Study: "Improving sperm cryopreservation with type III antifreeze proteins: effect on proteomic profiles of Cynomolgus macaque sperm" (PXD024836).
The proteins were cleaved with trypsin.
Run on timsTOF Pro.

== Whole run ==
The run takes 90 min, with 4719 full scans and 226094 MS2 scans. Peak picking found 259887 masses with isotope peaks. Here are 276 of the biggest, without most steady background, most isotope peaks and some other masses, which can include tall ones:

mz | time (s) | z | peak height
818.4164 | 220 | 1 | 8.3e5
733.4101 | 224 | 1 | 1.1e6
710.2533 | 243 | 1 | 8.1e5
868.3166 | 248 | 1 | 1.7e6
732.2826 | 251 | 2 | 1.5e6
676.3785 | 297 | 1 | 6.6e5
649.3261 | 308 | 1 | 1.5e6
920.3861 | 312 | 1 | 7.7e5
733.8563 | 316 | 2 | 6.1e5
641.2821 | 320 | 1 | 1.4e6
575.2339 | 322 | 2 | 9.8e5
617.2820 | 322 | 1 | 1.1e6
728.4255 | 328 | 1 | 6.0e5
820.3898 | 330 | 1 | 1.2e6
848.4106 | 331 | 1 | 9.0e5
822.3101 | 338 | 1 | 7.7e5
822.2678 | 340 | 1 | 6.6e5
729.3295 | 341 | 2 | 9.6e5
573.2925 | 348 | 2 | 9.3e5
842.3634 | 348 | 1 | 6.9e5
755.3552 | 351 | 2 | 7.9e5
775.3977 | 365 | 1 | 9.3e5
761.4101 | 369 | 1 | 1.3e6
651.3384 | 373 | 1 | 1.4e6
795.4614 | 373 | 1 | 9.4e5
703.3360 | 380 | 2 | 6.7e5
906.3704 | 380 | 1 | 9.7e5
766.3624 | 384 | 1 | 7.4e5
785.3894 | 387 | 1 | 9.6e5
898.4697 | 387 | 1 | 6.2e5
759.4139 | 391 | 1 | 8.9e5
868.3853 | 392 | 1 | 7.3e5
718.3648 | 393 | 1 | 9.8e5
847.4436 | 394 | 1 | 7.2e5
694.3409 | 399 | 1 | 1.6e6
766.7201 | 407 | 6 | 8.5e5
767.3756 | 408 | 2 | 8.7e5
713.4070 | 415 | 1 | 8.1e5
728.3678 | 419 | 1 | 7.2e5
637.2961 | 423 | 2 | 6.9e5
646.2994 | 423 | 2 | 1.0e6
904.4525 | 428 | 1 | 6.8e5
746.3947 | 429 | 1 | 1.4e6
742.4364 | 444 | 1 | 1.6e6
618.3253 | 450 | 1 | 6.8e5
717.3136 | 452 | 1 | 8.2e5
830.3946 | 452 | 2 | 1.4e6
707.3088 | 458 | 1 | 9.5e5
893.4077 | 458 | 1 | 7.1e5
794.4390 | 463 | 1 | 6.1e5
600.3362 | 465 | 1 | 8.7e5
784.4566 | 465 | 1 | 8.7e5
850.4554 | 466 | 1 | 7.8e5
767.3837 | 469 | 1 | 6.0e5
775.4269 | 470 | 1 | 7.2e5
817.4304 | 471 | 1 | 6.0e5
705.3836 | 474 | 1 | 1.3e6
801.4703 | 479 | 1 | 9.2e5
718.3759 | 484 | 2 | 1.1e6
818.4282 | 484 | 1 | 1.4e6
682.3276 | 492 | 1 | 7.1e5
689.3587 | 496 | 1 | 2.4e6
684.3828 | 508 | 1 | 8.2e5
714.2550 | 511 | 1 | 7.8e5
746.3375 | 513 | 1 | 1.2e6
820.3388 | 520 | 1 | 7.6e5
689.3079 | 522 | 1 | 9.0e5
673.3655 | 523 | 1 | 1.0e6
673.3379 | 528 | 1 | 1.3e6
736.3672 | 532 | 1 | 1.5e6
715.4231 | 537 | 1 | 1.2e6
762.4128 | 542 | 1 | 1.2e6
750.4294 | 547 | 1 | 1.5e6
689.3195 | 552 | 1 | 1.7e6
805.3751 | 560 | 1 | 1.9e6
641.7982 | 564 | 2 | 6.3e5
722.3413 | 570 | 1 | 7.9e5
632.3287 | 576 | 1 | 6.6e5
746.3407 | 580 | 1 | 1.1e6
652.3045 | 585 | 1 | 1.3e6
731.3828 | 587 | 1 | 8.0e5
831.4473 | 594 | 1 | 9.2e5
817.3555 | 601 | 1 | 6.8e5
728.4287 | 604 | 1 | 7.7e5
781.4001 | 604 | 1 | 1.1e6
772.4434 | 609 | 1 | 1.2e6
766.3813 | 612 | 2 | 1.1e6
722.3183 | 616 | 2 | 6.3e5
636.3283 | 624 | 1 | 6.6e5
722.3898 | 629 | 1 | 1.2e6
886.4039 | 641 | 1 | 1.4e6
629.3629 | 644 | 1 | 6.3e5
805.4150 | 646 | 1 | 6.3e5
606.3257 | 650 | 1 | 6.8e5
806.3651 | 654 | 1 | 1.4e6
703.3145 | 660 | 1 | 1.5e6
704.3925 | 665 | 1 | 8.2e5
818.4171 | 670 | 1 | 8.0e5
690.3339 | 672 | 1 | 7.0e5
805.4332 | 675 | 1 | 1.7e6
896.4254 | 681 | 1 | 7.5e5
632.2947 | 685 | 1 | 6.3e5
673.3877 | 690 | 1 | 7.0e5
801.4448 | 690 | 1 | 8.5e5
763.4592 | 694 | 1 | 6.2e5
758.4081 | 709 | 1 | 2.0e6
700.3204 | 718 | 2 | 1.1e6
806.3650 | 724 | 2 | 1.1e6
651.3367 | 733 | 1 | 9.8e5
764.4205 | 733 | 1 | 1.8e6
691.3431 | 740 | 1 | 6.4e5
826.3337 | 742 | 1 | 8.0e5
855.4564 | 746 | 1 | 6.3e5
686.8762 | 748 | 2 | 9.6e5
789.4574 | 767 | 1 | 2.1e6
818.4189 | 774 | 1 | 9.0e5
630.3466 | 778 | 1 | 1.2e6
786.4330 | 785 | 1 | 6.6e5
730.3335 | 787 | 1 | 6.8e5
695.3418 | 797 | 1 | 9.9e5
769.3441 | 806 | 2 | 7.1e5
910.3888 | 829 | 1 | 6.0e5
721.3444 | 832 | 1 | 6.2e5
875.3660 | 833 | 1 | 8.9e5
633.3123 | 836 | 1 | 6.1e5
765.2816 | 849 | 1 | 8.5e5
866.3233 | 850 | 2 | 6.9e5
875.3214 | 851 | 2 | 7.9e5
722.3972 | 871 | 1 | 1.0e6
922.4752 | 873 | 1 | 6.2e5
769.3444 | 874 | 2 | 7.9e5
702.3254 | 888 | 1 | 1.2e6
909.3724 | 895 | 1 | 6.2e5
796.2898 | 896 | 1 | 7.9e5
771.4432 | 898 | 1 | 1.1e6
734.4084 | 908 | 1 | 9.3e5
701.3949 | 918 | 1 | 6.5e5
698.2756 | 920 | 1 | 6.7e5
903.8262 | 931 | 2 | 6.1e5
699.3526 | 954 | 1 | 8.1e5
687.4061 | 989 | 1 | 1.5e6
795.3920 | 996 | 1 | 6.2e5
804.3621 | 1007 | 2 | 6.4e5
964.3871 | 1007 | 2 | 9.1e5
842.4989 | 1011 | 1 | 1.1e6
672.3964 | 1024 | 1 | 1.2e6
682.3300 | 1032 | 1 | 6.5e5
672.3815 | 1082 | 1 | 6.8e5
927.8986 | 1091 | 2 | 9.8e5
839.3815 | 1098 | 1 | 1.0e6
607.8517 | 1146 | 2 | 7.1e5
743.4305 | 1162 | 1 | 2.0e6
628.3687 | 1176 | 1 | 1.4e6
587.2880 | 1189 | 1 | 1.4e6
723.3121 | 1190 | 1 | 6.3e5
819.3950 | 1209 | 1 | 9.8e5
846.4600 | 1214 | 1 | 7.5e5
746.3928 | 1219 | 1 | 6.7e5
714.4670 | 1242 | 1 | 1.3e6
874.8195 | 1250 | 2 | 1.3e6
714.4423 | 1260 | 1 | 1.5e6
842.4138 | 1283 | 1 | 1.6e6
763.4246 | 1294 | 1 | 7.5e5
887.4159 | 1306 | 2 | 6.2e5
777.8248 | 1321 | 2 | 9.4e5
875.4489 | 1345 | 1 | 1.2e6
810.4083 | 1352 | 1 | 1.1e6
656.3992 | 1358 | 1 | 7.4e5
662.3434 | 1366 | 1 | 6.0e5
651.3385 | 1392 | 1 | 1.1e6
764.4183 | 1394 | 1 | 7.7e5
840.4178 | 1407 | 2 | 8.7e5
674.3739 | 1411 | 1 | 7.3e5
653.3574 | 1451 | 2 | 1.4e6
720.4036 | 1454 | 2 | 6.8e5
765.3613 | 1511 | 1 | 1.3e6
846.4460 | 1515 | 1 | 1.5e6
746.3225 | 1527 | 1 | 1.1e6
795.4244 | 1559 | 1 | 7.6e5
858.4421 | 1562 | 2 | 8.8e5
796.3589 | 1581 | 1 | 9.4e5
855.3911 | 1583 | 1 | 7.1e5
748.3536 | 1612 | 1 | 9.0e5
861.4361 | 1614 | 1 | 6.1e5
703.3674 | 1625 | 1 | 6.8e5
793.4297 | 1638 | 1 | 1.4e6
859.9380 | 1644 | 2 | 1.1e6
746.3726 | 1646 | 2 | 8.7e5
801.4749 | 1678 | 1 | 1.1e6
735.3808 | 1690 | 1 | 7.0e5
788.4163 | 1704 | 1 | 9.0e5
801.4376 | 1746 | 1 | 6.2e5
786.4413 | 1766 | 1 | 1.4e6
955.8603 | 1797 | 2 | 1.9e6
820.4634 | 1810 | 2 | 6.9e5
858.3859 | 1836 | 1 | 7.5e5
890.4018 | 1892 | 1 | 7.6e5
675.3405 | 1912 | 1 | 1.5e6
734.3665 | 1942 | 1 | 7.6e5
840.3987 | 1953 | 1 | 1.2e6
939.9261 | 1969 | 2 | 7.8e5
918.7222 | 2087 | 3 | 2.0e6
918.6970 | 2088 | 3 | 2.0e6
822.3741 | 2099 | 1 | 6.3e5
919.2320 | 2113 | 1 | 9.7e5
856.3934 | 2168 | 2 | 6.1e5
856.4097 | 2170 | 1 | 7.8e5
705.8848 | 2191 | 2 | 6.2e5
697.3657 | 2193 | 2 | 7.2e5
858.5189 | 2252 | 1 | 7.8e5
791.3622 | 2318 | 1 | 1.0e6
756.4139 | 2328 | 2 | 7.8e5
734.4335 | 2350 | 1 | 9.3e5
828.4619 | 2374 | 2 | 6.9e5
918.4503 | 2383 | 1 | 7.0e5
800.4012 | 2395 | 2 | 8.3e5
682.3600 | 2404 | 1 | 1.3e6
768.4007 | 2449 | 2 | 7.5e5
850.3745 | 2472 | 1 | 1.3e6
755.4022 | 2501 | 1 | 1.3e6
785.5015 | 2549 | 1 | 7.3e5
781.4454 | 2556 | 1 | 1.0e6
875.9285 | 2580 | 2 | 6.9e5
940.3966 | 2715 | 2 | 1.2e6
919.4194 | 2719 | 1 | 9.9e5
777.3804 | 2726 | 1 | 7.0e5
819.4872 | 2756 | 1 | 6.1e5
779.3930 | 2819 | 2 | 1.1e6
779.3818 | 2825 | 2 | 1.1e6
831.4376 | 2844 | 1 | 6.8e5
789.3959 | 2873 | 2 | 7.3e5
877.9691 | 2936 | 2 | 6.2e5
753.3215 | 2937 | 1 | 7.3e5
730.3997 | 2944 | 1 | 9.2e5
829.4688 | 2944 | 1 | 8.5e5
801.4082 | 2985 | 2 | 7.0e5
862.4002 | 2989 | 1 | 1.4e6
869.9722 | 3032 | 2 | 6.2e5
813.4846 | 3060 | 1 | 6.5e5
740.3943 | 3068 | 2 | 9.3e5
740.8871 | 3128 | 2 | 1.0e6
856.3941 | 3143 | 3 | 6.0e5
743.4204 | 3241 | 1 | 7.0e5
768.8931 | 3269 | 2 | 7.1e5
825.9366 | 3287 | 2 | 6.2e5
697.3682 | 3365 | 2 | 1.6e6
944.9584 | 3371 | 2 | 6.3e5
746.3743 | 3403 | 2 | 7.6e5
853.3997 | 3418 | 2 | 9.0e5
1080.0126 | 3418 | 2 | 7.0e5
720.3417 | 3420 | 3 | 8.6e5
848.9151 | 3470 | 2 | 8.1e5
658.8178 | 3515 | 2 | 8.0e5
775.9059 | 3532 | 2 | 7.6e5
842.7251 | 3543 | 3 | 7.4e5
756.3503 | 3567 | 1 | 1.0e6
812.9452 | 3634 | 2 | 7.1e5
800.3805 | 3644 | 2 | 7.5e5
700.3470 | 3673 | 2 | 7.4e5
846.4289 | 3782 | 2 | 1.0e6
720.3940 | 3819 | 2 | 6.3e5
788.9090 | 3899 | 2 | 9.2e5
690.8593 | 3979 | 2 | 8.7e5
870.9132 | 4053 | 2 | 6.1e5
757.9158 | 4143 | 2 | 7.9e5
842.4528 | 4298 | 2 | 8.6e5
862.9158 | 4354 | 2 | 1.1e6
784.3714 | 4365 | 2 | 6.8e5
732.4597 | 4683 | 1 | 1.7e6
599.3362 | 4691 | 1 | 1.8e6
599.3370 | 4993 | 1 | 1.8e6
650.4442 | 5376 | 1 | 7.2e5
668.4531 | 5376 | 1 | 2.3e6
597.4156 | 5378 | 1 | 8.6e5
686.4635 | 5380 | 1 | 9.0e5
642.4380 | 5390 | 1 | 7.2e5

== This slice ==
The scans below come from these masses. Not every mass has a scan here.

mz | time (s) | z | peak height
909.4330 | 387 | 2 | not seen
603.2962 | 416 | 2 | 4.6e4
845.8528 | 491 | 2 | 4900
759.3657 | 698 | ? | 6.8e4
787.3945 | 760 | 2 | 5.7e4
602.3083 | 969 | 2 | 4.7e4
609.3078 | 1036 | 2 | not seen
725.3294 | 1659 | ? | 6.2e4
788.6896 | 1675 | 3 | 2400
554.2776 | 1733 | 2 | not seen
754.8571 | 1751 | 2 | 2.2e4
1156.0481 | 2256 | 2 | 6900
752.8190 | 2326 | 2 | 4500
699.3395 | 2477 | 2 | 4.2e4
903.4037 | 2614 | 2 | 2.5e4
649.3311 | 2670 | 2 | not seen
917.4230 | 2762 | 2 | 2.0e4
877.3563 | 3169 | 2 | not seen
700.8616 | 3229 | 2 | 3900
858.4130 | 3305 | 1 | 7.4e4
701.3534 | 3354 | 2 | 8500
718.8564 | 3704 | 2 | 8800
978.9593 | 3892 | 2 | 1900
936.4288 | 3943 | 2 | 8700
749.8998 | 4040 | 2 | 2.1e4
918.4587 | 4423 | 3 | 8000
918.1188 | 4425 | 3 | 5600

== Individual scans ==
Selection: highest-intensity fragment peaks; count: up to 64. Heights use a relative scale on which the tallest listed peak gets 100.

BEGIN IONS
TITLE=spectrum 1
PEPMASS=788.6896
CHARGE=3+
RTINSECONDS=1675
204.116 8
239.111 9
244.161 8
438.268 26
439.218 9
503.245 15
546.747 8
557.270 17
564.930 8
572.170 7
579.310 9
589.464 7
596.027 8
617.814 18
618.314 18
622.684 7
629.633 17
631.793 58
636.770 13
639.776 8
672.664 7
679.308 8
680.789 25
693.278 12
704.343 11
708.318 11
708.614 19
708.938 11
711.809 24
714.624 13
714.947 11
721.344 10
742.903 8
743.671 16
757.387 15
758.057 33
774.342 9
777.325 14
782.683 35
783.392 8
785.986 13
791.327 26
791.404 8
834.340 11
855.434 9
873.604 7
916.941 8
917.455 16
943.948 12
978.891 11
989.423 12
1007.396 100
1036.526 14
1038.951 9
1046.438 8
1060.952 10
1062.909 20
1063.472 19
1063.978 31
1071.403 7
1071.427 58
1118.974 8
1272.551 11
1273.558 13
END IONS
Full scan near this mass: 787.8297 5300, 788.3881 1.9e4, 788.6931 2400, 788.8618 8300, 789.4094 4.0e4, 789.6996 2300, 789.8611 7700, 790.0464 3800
Fragment matches:
- 244.16: y2
- 989.42: y8
- 1046.44: y9
- 1272.55: y11
- 636.77: y11^2
- 1063.47: y19^2
- 239.11: b2
- 439.22: b8^2
- 503.25: b9^2
- 1060.95: b19^2
- 679.31: b13-H2O^2
- 978.89: b18-NH3^2
- 782.68: parent-H2O^3
- 1063.98: y19^2+i
- 1273.56: y11+i
Call: HTPFSHLGQSPEGC[+57.0215]SSYTFPK
Estimated confidence: 40%
Competing matches: none close

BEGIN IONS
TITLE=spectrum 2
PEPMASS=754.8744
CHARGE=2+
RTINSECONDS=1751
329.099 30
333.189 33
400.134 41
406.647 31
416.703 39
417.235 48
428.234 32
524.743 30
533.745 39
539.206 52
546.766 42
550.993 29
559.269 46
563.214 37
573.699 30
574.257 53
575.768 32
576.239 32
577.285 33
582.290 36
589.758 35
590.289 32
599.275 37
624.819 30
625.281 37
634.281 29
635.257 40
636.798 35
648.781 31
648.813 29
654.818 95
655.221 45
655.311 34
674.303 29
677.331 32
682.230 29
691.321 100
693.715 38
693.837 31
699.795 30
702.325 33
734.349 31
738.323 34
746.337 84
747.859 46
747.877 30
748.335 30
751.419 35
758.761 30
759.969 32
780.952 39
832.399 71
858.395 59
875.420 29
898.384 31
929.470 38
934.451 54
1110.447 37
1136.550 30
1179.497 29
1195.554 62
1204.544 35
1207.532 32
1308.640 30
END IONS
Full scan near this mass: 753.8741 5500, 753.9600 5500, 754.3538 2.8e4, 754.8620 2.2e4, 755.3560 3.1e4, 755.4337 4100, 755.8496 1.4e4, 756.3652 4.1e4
Fragment matches:
- 691.32: y6
- 934.45: y8
- 1195.55: y10
- 1308.64: y11
- 654.82: y11^2
- 559.27: y5-NH3
- 674.30: y6-NH3
- 589.76: y10-NH3^2
Call: SLINFDKDNISDK
Estimated confidence: 90%
Competing matches: none close

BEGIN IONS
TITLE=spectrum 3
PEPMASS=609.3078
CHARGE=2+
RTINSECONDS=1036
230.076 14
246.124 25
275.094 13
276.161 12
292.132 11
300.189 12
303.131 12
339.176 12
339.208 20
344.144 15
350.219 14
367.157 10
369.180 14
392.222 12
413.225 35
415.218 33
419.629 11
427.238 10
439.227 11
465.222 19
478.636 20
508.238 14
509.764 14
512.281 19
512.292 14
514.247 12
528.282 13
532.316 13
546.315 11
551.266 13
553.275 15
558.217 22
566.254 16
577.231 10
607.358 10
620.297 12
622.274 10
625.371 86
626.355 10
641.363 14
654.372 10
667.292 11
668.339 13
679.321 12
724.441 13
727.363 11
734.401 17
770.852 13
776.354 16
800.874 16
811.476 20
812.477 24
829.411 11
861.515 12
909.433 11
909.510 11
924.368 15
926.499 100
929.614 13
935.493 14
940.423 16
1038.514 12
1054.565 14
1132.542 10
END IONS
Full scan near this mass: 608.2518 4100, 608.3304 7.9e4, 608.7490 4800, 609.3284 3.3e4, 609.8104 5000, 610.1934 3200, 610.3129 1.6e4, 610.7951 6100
Fragment matches:
- 276.16: y2
- 413.23: y3
- 512.29: y4
- 625.37: y5
- 724.44: y6
- 811.48: y7
- 926.50: y8
- 1054.57: y9
- 292.13: b2
- 607.36: y5-H2O
- 300.19: int. SVL
- 350.22: int. LVH
- 415.22: int. DSVL
Call: YQDSVLVHTR
Estimated confidence: 99%
Competing matches: none close

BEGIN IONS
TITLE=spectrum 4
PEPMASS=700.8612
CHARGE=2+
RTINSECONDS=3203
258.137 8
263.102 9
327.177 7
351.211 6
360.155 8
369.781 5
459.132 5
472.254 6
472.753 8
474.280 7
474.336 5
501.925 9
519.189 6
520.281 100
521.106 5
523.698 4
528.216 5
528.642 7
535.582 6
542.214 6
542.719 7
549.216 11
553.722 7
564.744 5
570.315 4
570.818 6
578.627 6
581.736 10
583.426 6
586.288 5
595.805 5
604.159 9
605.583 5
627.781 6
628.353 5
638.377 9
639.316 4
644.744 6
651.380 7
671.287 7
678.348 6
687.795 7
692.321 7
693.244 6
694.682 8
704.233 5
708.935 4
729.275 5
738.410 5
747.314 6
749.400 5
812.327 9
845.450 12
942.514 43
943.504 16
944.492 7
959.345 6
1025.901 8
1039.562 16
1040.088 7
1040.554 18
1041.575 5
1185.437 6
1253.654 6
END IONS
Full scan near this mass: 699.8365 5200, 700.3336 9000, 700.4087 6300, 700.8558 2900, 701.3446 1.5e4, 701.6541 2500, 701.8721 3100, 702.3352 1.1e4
Fragment matches:
- 474.28: y3
- 845.45: y7
- 942.51: y8
- 1039.56: y9
- 520.28: y9^2
- 1253.65: y11
- 263.10: b2
- 1040.55: b10
Call: FDVPPANSVLWR
Estimated confidence: 99%
Competing matches: none close

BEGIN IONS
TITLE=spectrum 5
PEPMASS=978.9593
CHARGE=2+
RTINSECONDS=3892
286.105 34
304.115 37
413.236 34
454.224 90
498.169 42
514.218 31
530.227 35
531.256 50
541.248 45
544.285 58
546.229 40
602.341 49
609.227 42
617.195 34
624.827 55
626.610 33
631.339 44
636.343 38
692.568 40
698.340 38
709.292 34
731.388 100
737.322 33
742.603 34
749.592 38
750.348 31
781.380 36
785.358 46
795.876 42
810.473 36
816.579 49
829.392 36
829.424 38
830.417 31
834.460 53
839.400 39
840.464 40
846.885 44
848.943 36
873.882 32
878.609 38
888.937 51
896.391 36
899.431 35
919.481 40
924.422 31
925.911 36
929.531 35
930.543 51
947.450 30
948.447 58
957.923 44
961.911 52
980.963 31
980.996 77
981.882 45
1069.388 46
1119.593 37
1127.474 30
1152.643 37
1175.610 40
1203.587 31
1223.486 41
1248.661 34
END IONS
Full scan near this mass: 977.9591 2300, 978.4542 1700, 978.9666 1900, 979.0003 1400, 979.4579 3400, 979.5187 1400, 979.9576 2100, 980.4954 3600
Fragment matches:
- 602.34: y6
- 731.39: y7
- 929.53: y9
- 1248.66: y12
- 624.83: y12^2
- 304.12: b3
- 709.29: b6
- 1127.47: b10
- 286.11: b3-H2O
Call: SSELYESTMVVEGVLGEK
Estimated confidence: 90%
Competing matches: none close

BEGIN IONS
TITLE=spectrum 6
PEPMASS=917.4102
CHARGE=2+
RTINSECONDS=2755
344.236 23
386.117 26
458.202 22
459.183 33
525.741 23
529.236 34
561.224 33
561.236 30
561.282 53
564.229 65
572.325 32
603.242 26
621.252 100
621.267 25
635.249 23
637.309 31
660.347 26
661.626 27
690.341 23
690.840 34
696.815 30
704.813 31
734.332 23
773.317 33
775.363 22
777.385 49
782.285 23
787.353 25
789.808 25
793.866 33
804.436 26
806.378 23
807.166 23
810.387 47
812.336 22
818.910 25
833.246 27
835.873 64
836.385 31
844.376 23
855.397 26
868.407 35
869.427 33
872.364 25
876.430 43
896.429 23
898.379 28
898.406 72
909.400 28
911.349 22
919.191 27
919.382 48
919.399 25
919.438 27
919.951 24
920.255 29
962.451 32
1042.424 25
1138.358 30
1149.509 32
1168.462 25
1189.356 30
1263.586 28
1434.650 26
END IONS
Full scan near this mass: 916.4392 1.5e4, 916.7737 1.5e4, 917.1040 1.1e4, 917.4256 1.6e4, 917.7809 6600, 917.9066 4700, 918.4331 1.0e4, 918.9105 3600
Fragment matches:
- 458.20: y4
- 621.27: y5
- 734.33: y6
- 962.45: y8
- 637.31: y11^2
- 787.35: y14^2
- 835.87: y15^2
- 561.24: b5
- 872.36: b8
- 603.24: y5-H2O
- 844.38: a8
Call: YPGQDPVDLDIYQSSH
Estimated confidence: 80%
Competing matches: none close

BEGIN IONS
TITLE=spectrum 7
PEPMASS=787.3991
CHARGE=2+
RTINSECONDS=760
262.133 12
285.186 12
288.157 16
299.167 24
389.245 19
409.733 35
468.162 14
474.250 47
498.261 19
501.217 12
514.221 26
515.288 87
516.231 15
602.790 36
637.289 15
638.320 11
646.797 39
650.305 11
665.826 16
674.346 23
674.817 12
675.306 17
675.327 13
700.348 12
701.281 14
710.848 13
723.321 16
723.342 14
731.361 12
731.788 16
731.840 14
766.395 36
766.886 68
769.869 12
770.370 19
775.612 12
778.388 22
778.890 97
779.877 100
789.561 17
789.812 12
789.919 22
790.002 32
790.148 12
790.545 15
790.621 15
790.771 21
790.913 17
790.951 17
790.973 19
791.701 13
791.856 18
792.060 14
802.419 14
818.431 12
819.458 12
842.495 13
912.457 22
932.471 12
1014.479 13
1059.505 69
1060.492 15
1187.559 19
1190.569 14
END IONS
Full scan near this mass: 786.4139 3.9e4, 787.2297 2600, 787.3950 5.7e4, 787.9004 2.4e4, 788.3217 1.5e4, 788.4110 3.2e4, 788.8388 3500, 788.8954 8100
Fragment matches:
- 515.29: y5
- 409.73: y7^2
- 474.25: y8^2
- 602.79: y10^2
- 638.32: y11^2
- 299.17: b3
- 498.26: b5
- 1059.51: b9
- 700.35: b13^2
- 1187.56: y10-NH3
- 778.39: parent-H2O^2
- 778.89: parent-NH3^2
Call: INAAQEEFRPAATR
Estimated confidence: 90%
Competing matches: none close

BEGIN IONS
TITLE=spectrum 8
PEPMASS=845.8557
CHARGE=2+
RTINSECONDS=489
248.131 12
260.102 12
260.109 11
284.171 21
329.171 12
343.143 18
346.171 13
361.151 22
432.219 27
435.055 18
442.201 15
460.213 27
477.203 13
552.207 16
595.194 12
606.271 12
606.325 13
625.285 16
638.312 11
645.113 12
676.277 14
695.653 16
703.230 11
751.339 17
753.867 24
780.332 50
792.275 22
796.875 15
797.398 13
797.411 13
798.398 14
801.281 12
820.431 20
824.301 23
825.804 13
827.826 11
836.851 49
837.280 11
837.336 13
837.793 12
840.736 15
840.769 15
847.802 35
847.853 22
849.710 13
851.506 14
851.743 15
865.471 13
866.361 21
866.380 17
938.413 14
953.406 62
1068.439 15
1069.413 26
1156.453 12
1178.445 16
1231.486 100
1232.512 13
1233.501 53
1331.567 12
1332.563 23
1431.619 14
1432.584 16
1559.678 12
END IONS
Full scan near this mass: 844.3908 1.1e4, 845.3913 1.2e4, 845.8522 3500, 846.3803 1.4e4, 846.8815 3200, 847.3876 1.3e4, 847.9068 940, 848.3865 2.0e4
Fragment matches:
- 751.34: y8
- 866.38: y9
- 953.41: y10
- 477.20: y10^2
- 1068.44: y11
- 1231.49: y12
- 1431.62: y14
- 1559.68: y15
- 780.33: y15^2
- 260.11: b2
- 361.15: b3
- 460.21: b4
- 343.14: b3-H2O
- 442.20: b4-H2O
- 606.27: b5-NH3
- 836.85: parent-H2O^2
- 837.34: parent-NH3^2
Call: MQTVYDSDSQSGSSAK
Estimated confidence: 90%
Competing matches: none close

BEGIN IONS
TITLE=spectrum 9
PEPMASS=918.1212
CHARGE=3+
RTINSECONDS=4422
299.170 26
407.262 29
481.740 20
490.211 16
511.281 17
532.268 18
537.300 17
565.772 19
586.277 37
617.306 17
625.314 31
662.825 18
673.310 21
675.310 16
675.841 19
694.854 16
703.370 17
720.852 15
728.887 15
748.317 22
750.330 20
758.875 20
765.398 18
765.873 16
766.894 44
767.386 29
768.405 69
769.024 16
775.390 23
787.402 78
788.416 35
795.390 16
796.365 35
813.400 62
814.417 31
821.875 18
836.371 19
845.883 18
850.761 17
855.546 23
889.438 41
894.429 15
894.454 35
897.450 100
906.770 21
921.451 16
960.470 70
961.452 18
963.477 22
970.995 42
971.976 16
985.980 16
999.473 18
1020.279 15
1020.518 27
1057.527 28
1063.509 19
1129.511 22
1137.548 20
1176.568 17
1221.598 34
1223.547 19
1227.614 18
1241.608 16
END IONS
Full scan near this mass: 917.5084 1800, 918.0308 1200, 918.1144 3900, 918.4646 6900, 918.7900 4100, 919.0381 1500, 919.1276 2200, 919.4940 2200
Fragment matches:
- 407.26: y3
- 765.40: y6
- 894.45: y7
- 625.31: y10^2
- 766.89: y13^2
- 1227.61: y21^2
- 299.17: b3
- 586.28: b6
- 813.40: b8
- 960.47: b9
- 1057.53: b10
- 795.39: b8-H2O
- 796.37: b8-NH3
- 511.28: int. PSVLN
Call: GQLATDQVFPYPSVLNQEQTEFLK
Estimated confidence: 90%
Competing matches: none close
Likely interfering peptide: AYHEQLSVAEITNAC[+57.0215]FEPANQMVK/3 at m/z 917.42, with y7 787.40, y9 1063.51, y10 1223.55, b11 1241.61

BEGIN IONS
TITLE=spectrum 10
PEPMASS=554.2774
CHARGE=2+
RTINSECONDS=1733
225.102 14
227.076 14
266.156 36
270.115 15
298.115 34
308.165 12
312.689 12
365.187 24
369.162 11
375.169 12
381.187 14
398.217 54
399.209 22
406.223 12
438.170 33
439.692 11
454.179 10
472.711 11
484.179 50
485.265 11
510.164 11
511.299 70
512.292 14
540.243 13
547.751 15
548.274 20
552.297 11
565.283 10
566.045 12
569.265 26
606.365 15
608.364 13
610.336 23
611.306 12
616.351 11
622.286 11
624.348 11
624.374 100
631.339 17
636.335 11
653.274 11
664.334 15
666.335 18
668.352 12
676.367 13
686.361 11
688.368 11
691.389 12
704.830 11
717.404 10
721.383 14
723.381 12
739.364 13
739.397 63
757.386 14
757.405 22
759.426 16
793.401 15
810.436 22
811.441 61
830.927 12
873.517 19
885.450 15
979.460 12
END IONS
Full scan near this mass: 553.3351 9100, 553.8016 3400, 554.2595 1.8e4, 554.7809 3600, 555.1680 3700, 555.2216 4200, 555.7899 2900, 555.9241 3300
Fragment matches:
- 398.22: y3
- 511.30: y4
- 624.37: y5
- 312.69: y5^2
- 739.40: y6
- 810.44: y7
- 298.12: b2
- 369.16: b3
- 484.18: b4
- 266.16: y2-H2O
- 381.19: y3-NH3
- 721.38: y6-H2O
- 793.40: y7-NH3
- 472.71: b8-NH3^2
- 270.12: a2
- 365.19: int. LNH
Call: [-18.0106]-EWADILNHK
Estimated confidence: 75%
Competing matches: none close

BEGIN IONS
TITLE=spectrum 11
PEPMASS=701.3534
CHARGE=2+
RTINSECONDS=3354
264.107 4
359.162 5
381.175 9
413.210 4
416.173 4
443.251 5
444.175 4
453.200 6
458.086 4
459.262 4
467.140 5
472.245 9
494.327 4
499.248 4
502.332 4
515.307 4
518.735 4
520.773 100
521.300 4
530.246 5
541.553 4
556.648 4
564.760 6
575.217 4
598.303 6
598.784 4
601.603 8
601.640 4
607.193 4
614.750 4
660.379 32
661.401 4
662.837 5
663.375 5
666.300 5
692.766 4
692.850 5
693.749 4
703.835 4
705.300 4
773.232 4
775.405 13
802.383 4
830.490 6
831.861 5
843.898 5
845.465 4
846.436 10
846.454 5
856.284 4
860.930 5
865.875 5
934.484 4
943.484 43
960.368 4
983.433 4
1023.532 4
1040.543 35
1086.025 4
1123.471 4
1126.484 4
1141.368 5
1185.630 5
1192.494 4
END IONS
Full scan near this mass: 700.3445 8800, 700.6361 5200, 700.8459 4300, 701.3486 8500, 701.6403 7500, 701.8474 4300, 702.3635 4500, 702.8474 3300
Relative to scan 4, the neutral mass is about 0.98 Da heavier. Shifted by that mass, divided by the ion's charge: that scan's y7 to 846.45, y8 to 943.48, y9 to 1040.54, y9^2 to 520.77.
Fragment matches:
- 660.38: y5
- 775.41: y6
- 846.45: y7
- 943.48: y8
- 472.25: y8^2
- 1040.54: y9
- 520.77: y9^2
- 1023.53: b10-H2O
- 692.85: parent-NH3^2
- 381.18: int. PPAN[+0.9840]
Call: FDVPPAN[+0.9840]SVLWR
Estimated confidence: 85%
Competing matches: none close

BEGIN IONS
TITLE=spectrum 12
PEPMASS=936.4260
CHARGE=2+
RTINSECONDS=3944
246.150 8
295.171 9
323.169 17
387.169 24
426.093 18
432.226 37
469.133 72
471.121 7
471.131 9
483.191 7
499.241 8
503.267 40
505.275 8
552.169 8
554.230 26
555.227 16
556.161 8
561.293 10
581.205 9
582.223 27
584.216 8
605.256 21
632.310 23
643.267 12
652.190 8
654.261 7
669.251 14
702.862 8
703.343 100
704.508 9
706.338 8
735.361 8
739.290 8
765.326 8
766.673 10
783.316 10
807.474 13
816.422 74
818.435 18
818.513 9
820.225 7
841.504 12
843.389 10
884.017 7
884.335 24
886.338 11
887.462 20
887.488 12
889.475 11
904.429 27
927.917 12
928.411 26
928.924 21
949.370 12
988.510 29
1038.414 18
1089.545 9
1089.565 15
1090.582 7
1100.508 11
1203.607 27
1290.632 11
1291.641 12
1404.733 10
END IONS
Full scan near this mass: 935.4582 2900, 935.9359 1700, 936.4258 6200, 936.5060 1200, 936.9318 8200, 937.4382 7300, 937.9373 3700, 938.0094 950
Fragment matches:
- 503.27: y4
- 703.34: y6
- 816.42: y7
- 927.92: parent-NH3^2
- 928.41: parent-NH3^2+i
Call: HRDM[+15.9949]NEKELEAQEAR
Estimated confidence: 60%
Competing matches: none close

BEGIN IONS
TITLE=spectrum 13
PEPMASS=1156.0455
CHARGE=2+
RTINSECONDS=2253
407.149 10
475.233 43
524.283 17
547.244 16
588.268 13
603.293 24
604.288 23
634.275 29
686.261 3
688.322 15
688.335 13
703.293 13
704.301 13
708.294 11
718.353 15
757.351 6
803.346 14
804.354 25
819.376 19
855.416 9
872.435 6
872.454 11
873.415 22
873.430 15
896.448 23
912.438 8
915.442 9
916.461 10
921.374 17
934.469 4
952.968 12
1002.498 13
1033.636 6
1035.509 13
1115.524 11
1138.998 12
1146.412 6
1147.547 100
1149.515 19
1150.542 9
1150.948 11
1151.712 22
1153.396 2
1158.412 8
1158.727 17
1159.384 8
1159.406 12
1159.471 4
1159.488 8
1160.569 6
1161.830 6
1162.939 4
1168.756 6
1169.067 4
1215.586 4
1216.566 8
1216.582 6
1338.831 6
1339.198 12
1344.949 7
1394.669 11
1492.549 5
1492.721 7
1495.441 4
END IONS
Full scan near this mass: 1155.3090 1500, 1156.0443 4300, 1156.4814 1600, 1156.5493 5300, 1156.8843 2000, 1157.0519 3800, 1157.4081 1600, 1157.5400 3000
Fragment matches:
- 475.23: y3
- 603.29: y4
- 872.44: y7
- 1215.59: y10
- 896.45: y15^2
- 952.97: y16^2
- 407.15: b3
- 634.28: b5
- 757.35: y6-H2O
- 855.42: y7-NH3
- 703.29: b6-H2O
- 704.30: b6-NH3
- 803.35: b7-NH3
- 915.44: b8-H2O
- 1147.55: parent-NH3^2
- 1216.58: y10+i
Call: QDYLNSVIYTNQPTAQYHR
Estimated confidence: 40%
Competing matches: none close

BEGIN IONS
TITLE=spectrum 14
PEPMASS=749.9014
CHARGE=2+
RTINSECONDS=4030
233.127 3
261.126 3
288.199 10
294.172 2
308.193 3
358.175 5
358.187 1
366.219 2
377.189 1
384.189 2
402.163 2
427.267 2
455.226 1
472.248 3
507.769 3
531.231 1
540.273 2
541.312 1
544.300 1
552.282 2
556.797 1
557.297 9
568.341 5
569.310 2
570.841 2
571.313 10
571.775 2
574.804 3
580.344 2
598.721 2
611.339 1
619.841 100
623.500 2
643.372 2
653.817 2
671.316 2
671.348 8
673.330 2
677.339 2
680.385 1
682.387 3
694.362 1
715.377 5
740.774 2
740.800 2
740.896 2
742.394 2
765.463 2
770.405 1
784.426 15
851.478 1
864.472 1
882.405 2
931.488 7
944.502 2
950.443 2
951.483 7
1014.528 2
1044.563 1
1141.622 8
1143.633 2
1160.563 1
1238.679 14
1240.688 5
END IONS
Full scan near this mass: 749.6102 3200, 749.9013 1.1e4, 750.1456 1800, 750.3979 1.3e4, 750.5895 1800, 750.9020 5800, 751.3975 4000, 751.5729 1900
Fragment matches:
- 288.20: y2
- 557.30: y5
- 784.43: y7
- 931.49: y8
- 1044.56: y9
- 1141.62: y10
- 571.31: y10^2
- 1238.68: y11
- 619.84: y11^2
- 261.13: b2
- 358.18: b3
- 455.23: b4
- 715.38: b6
- 540.27: y5-NH3
- 233.13: a2
- 740.90: parent-H2O^2
- 308.19: int. LPP
- 472.25: int. FLNP
- 568.34: int. PPLFL
- 682.39: int. PPLFLN
Call: M[+15.9949]LPPLFLNPGDLR
Estimated confidence: 99%
Competing matches: none close

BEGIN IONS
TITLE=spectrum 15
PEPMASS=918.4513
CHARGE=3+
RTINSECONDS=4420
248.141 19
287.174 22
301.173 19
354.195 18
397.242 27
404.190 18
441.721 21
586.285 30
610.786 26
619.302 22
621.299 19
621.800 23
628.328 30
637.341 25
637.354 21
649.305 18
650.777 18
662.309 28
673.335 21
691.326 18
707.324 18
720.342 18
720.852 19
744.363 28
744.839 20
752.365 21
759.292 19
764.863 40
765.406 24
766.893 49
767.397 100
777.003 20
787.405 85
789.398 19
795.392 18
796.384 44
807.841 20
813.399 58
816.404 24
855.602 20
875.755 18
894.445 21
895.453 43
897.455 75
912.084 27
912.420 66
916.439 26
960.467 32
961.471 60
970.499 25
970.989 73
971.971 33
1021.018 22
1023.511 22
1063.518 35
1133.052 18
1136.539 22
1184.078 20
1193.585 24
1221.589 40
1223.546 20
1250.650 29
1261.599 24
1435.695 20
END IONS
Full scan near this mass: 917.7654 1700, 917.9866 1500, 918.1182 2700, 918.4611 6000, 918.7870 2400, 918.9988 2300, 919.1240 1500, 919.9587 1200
Against scan 9, this peptide measures about 0.99 Da heavier. Recurring here: scan 9's b6, b8, b9, y6 and y7. Moved by the same mass, divided by the ion's charge: scan 9's y13^2 to 767.40.
Fragment matches:
- 637.35: y5
- 765.41: y6
- 894.45: y7
- 1023.51: y8
- 1250.65: y10
- 767.40: y13^2
- 897.46: y15^2
- 970.99: y16^2
- 586.29: b6
- 813.40: b8
- 960.47: b9
- 1133.05: y19-H2O^2
- 1184.08: y20-NH3^2
- 795.39: b8-H2O
- 796.38: b8-NH3
Call: GQLATDQVFPYPSVLNQ[+0.9840]EQTEFLK
Estimated confidence: 55%
Competing matches: GQLATDQVFPYPSVLNQEQ[+0.9840]TEFLK (confidence 15%); GQLATDQVFPYPSVLN[+0.9840]QEQTEFLK (confidence 15%)

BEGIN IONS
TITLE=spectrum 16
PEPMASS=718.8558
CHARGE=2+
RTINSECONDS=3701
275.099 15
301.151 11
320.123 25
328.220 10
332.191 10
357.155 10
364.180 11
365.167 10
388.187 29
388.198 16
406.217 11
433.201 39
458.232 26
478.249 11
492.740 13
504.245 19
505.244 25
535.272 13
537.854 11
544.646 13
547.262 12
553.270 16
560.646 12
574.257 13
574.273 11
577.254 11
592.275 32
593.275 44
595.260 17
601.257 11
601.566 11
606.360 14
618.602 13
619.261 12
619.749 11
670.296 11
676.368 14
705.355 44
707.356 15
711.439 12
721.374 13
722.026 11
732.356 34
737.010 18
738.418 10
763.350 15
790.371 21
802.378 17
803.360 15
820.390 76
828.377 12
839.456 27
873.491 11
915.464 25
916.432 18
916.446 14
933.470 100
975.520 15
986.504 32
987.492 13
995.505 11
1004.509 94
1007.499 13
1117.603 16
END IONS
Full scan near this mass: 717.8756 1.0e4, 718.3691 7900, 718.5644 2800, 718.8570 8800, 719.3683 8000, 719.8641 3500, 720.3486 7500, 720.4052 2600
Fragment matches:
- 478.25: y4
- 535.27: y5
- 592.28: y6
- 705.36: y7
- 820.39: y8
- 933.47: y9
- 1004.51: y10
- 1117.60: y11
- 320.12: b3
- 433.20: b4
- 504.25: b5
- 732.36: b7
- 574.27: y6-H2O
- 802.38: y8-H2O
- 803.36: y8-NH3
- 915.46: y9-H2O
- 916.45: y9-NH3
- 458.23: y9-H2O^2
- 986.50: y10-H2O
- 987.49: y10-NH3
Call: GDFIALDLGGS[-18.0106]SFR
Estimated confidence: 35%
Competing matches: GDFIALDLGGSS[-18.0106]FR (confidence 35%)

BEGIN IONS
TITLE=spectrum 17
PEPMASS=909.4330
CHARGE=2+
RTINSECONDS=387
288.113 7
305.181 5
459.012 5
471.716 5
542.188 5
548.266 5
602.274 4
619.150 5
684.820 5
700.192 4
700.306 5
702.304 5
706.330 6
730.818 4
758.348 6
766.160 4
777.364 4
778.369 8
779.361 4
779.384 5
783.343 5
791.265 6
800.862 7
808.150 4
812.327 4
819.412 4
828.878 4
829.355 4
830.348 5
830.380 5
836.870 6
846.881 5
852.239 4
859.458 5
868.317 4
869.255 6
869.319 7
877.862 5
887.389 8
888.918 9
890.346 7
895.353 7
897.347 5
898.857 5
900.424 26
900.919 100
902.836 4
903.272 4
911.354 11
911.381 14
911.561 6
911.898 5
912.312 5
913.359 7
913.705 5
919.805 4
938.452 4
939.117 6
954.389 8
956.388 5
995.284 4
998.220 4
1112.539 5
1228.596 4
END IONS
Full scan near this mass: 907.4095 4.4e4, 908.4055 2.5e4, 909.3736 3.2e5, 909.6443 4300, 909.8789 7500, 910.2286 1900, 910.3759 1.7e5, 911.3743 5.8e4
Fragment matches:
- 305.18: y3
- 706.33: y7
- 777.36: y8
- 700.31: b5
- 829.36: b6
- 1112.54: b9
- 800.86: b14^2
- 812.33: b6-NH3
- 548.27: b9-NH3^2
- 900.42: parent-H2O^2
- 900.92: parent-NH3^2
Call: QHYRDELVAGSQESAK
Estimated confidence: 90%
Competing matches: none close

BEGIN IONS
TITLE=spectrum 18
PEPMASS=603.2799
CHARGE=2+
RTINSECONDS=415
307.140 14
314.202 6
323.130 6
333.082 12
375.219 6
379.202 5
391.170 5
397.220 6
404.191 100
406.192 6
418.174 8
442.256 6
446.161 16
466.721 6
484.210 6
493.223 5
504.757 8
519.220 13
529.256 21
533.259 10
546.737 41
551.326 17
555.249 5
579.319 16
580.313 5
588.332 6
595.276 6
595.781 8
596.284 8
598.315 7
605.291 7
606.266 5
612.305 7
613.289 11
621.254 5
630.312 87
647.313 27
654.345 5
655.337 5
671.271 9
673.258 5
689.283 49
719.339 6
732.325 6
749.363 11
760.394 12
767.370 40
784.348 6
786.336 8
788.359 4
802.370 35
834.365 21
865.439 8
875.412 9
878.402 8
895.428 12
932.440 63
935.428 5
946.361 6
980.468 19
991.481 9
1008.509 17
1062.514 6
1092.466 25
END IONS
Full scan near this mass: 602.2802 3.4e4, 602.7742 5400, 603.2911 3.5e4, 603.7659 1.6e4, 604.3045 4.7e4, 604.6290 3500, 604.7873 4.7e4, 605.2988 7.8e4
Fragment matches:
- 307.14: y2
- 404.19: y3
- 519.22: y4
- 647.31: y5
- 760.39: y6
- 875.41: y7
- 932.44: y8
- 466.72: y8^2
- 1092.47: y9
- 546.74: y9^2
- 446.16: b4
- 802.37: b7
- 784.35: b7-H2O
- 333.08: int. C[+57.0215]GD
Call: IC[+57.0215]GDLKDPC[+57.0215]K
Estimated confidence: 99%
Competing matches: none close

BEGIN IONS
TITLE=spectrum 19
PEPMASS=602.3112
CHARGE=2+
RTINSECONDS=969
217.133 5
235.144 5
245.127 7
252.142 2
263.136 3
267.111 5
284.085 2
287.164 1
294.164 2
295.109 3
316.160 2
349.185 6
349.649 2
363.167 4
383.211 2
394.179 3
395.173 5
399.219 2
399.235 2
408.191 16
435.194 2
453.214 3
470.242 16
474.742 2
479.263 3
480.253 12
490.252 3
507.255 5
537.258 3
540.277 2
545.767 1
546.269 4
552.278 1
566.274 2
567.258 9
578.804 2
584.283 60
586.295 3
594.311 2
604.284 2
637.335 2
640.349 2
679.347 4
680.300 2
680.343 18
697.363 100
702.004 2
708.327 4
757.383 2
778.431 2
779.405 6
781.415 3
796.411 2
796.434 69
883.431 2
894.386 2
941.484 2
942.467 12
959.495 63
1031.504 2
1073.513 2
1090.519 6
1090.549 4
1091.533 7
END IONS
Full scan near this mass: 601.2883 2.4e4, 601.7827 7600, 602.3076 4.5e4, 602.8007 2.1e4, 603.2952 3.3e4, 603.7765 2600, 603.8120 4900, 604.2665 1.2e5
Fragment matches:
- 383.21: y3
- 470.24: y4
- 584.28: y5
- 697.36: y6
- 349.19: y6^2
- 796.43: y7
- 959.50: y8
- 480.25: y8^2
- 1090.55: y9
- 545.77: y9^2
- 245.13: b2
- 408.19: b3
- 507.26: b4
- 294.16: y2-H2O
- 453.21: y4-NH3
- 566.27: y5-H2O
- 567.26: y5-NH3
- 679.35: y6-H2O
- 680.34: y6-NH3
- 778.43: y7-H2O
- 779.41: y7-NH3
- 941.48: y8-H2O
- 942.47: y8-NH3
- 1073.51: y9-NH3
- 537.26: y9-NH3^2
- 217.13: a2
- 479.26: a4
- 235.14: int. YV-CO
- 263.14: int. YV
- 267.11: int. MY-CO
- 295.11: int. MY
Call: LMYVINSAHR
Estimated confidence: 99%
Competing matches: none close

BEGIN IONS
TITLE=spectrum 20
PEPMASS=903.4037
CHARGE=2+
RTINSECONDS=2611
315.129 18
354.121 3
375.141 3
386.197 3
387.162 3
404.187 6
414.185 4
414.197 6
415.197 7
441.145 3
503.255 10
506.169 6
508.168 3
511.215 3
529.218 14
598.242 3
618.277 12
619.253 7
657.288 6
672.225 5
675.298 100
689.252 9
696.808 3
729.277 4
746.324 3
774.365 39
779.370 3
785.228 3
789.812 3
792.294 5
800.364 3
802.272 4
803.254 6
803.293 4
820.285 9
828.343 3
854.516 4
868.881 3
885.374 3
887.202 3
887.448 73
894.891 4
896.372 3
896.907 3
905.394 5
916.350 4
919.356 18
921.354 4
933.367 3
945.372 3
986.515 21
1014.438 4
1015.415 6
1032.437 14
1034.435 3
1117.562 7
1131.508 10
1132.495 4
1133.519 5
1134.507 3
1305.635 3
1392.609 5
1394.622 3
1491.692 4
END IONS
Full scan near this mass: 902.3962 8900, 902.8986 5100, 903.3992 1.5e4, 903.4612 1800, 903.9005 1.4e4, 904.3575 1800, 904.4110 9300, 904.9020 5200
Fragment matches:
- 404.19: y3
- 503.26: y4
- 618.28: y5
- 675.30: y6
- 774.37: y7
- 887.45: y8
- 986.52: y9
- 1117.56: y10
- 1392.61: y12
- 696.81: y12^2
- 1491.69: y13
- 315.13: b3
- 414.20: b4
- 529.22: b5
- 689.25: b6
- 820.29: b7
- 919.36: b8
- 1032.44: b9
- 1131.51: b10
- 387.16: y3-NH3
- 657.29: y6-H2O
- 511.22: b5-H2O
- 672.23: b6-NH3
- 802.27: b7-H2O
- 803.25: b7-NH3
- 1014.44: b9-H2O
- 1015.42: b9-NH3
- 386.20: a4
- 792.29: a7
- 894.89: parent-NH3^2
- 506.17: int. VDC[+57.0215]M
Call: ANEVDC[+57.0215]MVLVGDVNDR
Estimated confidence: 99%
Competing matches: none close

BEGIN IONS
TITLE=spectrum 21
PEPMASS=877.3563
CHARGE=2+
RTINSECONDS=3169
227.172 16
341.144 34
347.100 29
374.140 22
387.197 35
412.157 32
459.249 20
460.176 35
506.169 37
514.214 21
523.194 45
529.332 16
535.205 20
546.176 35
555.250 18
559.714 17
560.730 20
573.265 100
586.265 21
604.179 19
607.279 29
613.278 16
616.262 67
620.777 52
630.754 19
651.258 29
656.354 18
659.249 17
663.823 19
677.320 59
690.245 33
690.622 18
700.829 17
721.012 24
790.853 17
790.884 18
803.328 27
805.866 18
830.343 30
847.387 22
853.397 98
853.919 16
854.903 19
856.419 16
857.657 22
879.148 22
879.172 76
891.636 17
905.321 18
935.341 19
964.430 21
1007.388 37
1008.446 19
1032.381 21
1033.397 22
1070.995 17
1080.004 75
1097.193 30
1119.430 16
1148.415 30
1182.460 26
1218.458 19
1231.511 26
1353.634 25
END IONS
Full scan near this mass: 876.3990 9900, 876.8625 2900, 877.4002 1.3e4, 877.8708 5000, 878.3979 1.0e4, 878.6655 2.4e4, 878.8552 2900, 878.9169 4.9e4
Fragment matches:
- 523.19: y4
- 227.17: b2
- 387.20: b3
- 573.27: b5
- 830.34: b7
- 1231.51: b10
- 506.17: y4-NH3
- 555.25: b5-H2O
Call: ILC[+57.0215]ADPC[+57.0215]C[+57.0215]QIC[+57.0215]NVM
Estimated confidence: 85%
Competing matches: none close

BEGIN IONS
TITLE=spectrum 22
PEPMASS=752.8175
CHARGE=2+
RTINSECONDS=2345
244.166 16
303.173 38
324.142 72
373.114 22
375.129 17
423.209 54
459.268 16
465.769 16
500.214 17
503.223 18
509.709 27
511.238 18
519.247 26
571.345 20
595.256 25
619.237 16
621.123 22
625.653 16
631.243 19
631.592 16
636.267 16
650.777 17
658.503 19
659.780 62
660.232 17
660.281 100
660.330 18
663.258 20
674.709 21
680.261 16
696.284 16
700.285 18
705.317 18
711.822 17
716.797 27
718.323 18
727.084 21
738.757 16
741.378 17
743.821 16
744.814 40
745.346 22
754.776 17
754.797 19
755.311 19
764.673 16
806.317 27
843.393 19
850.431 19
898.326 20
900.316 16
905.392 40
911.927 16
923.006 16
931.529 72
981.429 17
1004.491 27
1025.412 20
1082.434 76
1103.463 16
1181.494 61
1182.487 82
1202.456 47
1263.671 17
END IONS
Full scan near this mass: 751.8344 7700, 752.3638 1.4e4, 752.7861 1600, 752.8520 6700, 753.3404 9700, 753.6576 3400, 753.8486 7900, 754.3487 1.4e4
Fragment matches:
- 303.17: y2
- 519.25: y4
- 1025.41: y8
- 1082.43: y9
- 1181.49: y10
- 659.78: y11^2
- 324.14: b2
- 423.21: b3
- 595.26: b5
- 1202.46: b10
- 650.78: y11-H2O^2
- 1182.49: y10+i
Call: WHVGDFEDTDQR
Estimated confidence: 99%
Competing matches: none close

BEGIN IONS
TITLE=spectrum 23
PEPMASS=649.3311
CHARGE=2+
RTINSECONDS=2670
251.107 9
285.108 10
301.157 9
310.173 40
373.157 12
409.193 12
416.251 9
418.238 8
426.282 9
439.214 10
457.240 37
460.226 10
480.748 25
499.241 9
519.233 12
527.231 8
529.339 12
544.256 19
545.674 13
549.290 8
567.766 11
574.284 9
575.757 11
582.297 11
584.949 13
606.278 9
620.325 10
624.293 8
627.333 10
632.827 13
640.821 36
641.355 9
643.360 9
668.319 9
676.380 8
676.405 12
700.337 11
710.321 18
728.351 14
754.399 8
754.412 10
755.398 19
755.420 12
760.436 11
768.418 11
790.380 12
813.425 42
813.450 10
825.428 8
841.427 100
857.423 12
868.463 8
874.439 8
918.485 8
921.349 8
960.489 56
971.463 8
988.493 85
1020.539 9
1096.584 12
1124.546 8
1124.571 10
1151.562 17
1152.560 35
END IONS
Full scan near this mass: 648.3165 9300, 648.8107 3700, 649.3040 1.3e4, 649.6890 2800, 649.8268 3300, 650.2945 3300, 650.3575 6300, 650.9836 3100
Fragment matches:
- 310.17: y2
- 457.24: y3
- 754.41: y6
- 1096.58: y8
- 544.26: b4
- 728.35: b6
- 841.43: b7
- 988.49: b8
- 1151.56: b9
- 527.23: b4-NH3
- 624.29: b5-NH3
- 710.32: b6-H2O
- 971.46: b8-NH3
- 567.77: b9-NH3^2
- 813.43: a7
- 640.82: parent-NH3^2
Call: NSWRPSLFYK
Estimated confidence: 99%
Competing matches: none close

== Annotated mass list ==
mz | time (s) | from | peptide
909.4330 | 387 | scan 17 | QHYRDELVAGSQESAK
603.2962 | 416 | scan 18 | IC[+57.0215]GDLKDPC[+57.0215]K
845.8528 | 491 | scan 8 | MQTVYDSDSQSGSSAK
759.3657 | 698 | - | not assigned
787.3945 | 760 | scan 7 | INAAQEEFRPAATR
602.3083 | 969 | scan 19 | LMYVINSAHR
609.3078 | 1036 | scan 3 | YQDSVLVHTR
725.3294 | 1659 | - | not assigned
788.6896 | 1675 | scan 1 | HTPFSHLGQSPEGC[+57.0215]SSYTFPK (only a guess)
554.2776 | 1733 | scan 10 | [-18.0106]-EWADILNHK (uncertain)
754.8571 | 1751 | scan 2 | SLINFDKDNISDK
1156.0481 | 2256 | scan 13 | QDYLNSVIYTNQPTAQYHR (only a guess)
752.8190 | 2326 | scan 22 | WHVGDFEDTDQR
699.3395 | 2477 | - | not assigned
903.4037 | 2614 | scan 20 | ANEVDC[+57.0215]MVLVGDVNDR
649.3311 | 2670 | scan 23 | NSWRPSLFYK
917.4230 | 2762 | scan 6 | YPGQDPVDLDIYQSSH (uncertain)
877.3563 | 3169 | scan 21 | ILC[+57.0215]ADPC[+57.0215]C[+57.0215]QIC[+57.0215]NVM
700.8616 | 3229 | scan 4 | FDVPPANSVLWR
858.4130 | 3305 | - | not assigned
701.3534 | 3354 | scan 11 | FDVPPAN[+0.9840]SVLWR
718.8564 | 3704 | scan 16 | GDFIALDLGGS[-18.0106]SFR (only a guess)
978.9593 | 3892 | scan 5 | SSELYESTMVVEGVLGEK
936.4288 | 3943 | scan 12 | HRDM[+15.9949]NEKELEAQEAR (uncertain)
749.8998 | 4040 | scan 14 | M[+15.9949]LPPLFLNPGDLR
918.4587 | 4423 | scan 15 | GQLATDQVFPYPSVLNQ[+0.9840]EQTEFLK (site uncertain)
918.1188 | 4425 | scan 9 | GQLATDQVFPYPSVLNQEQTEFLK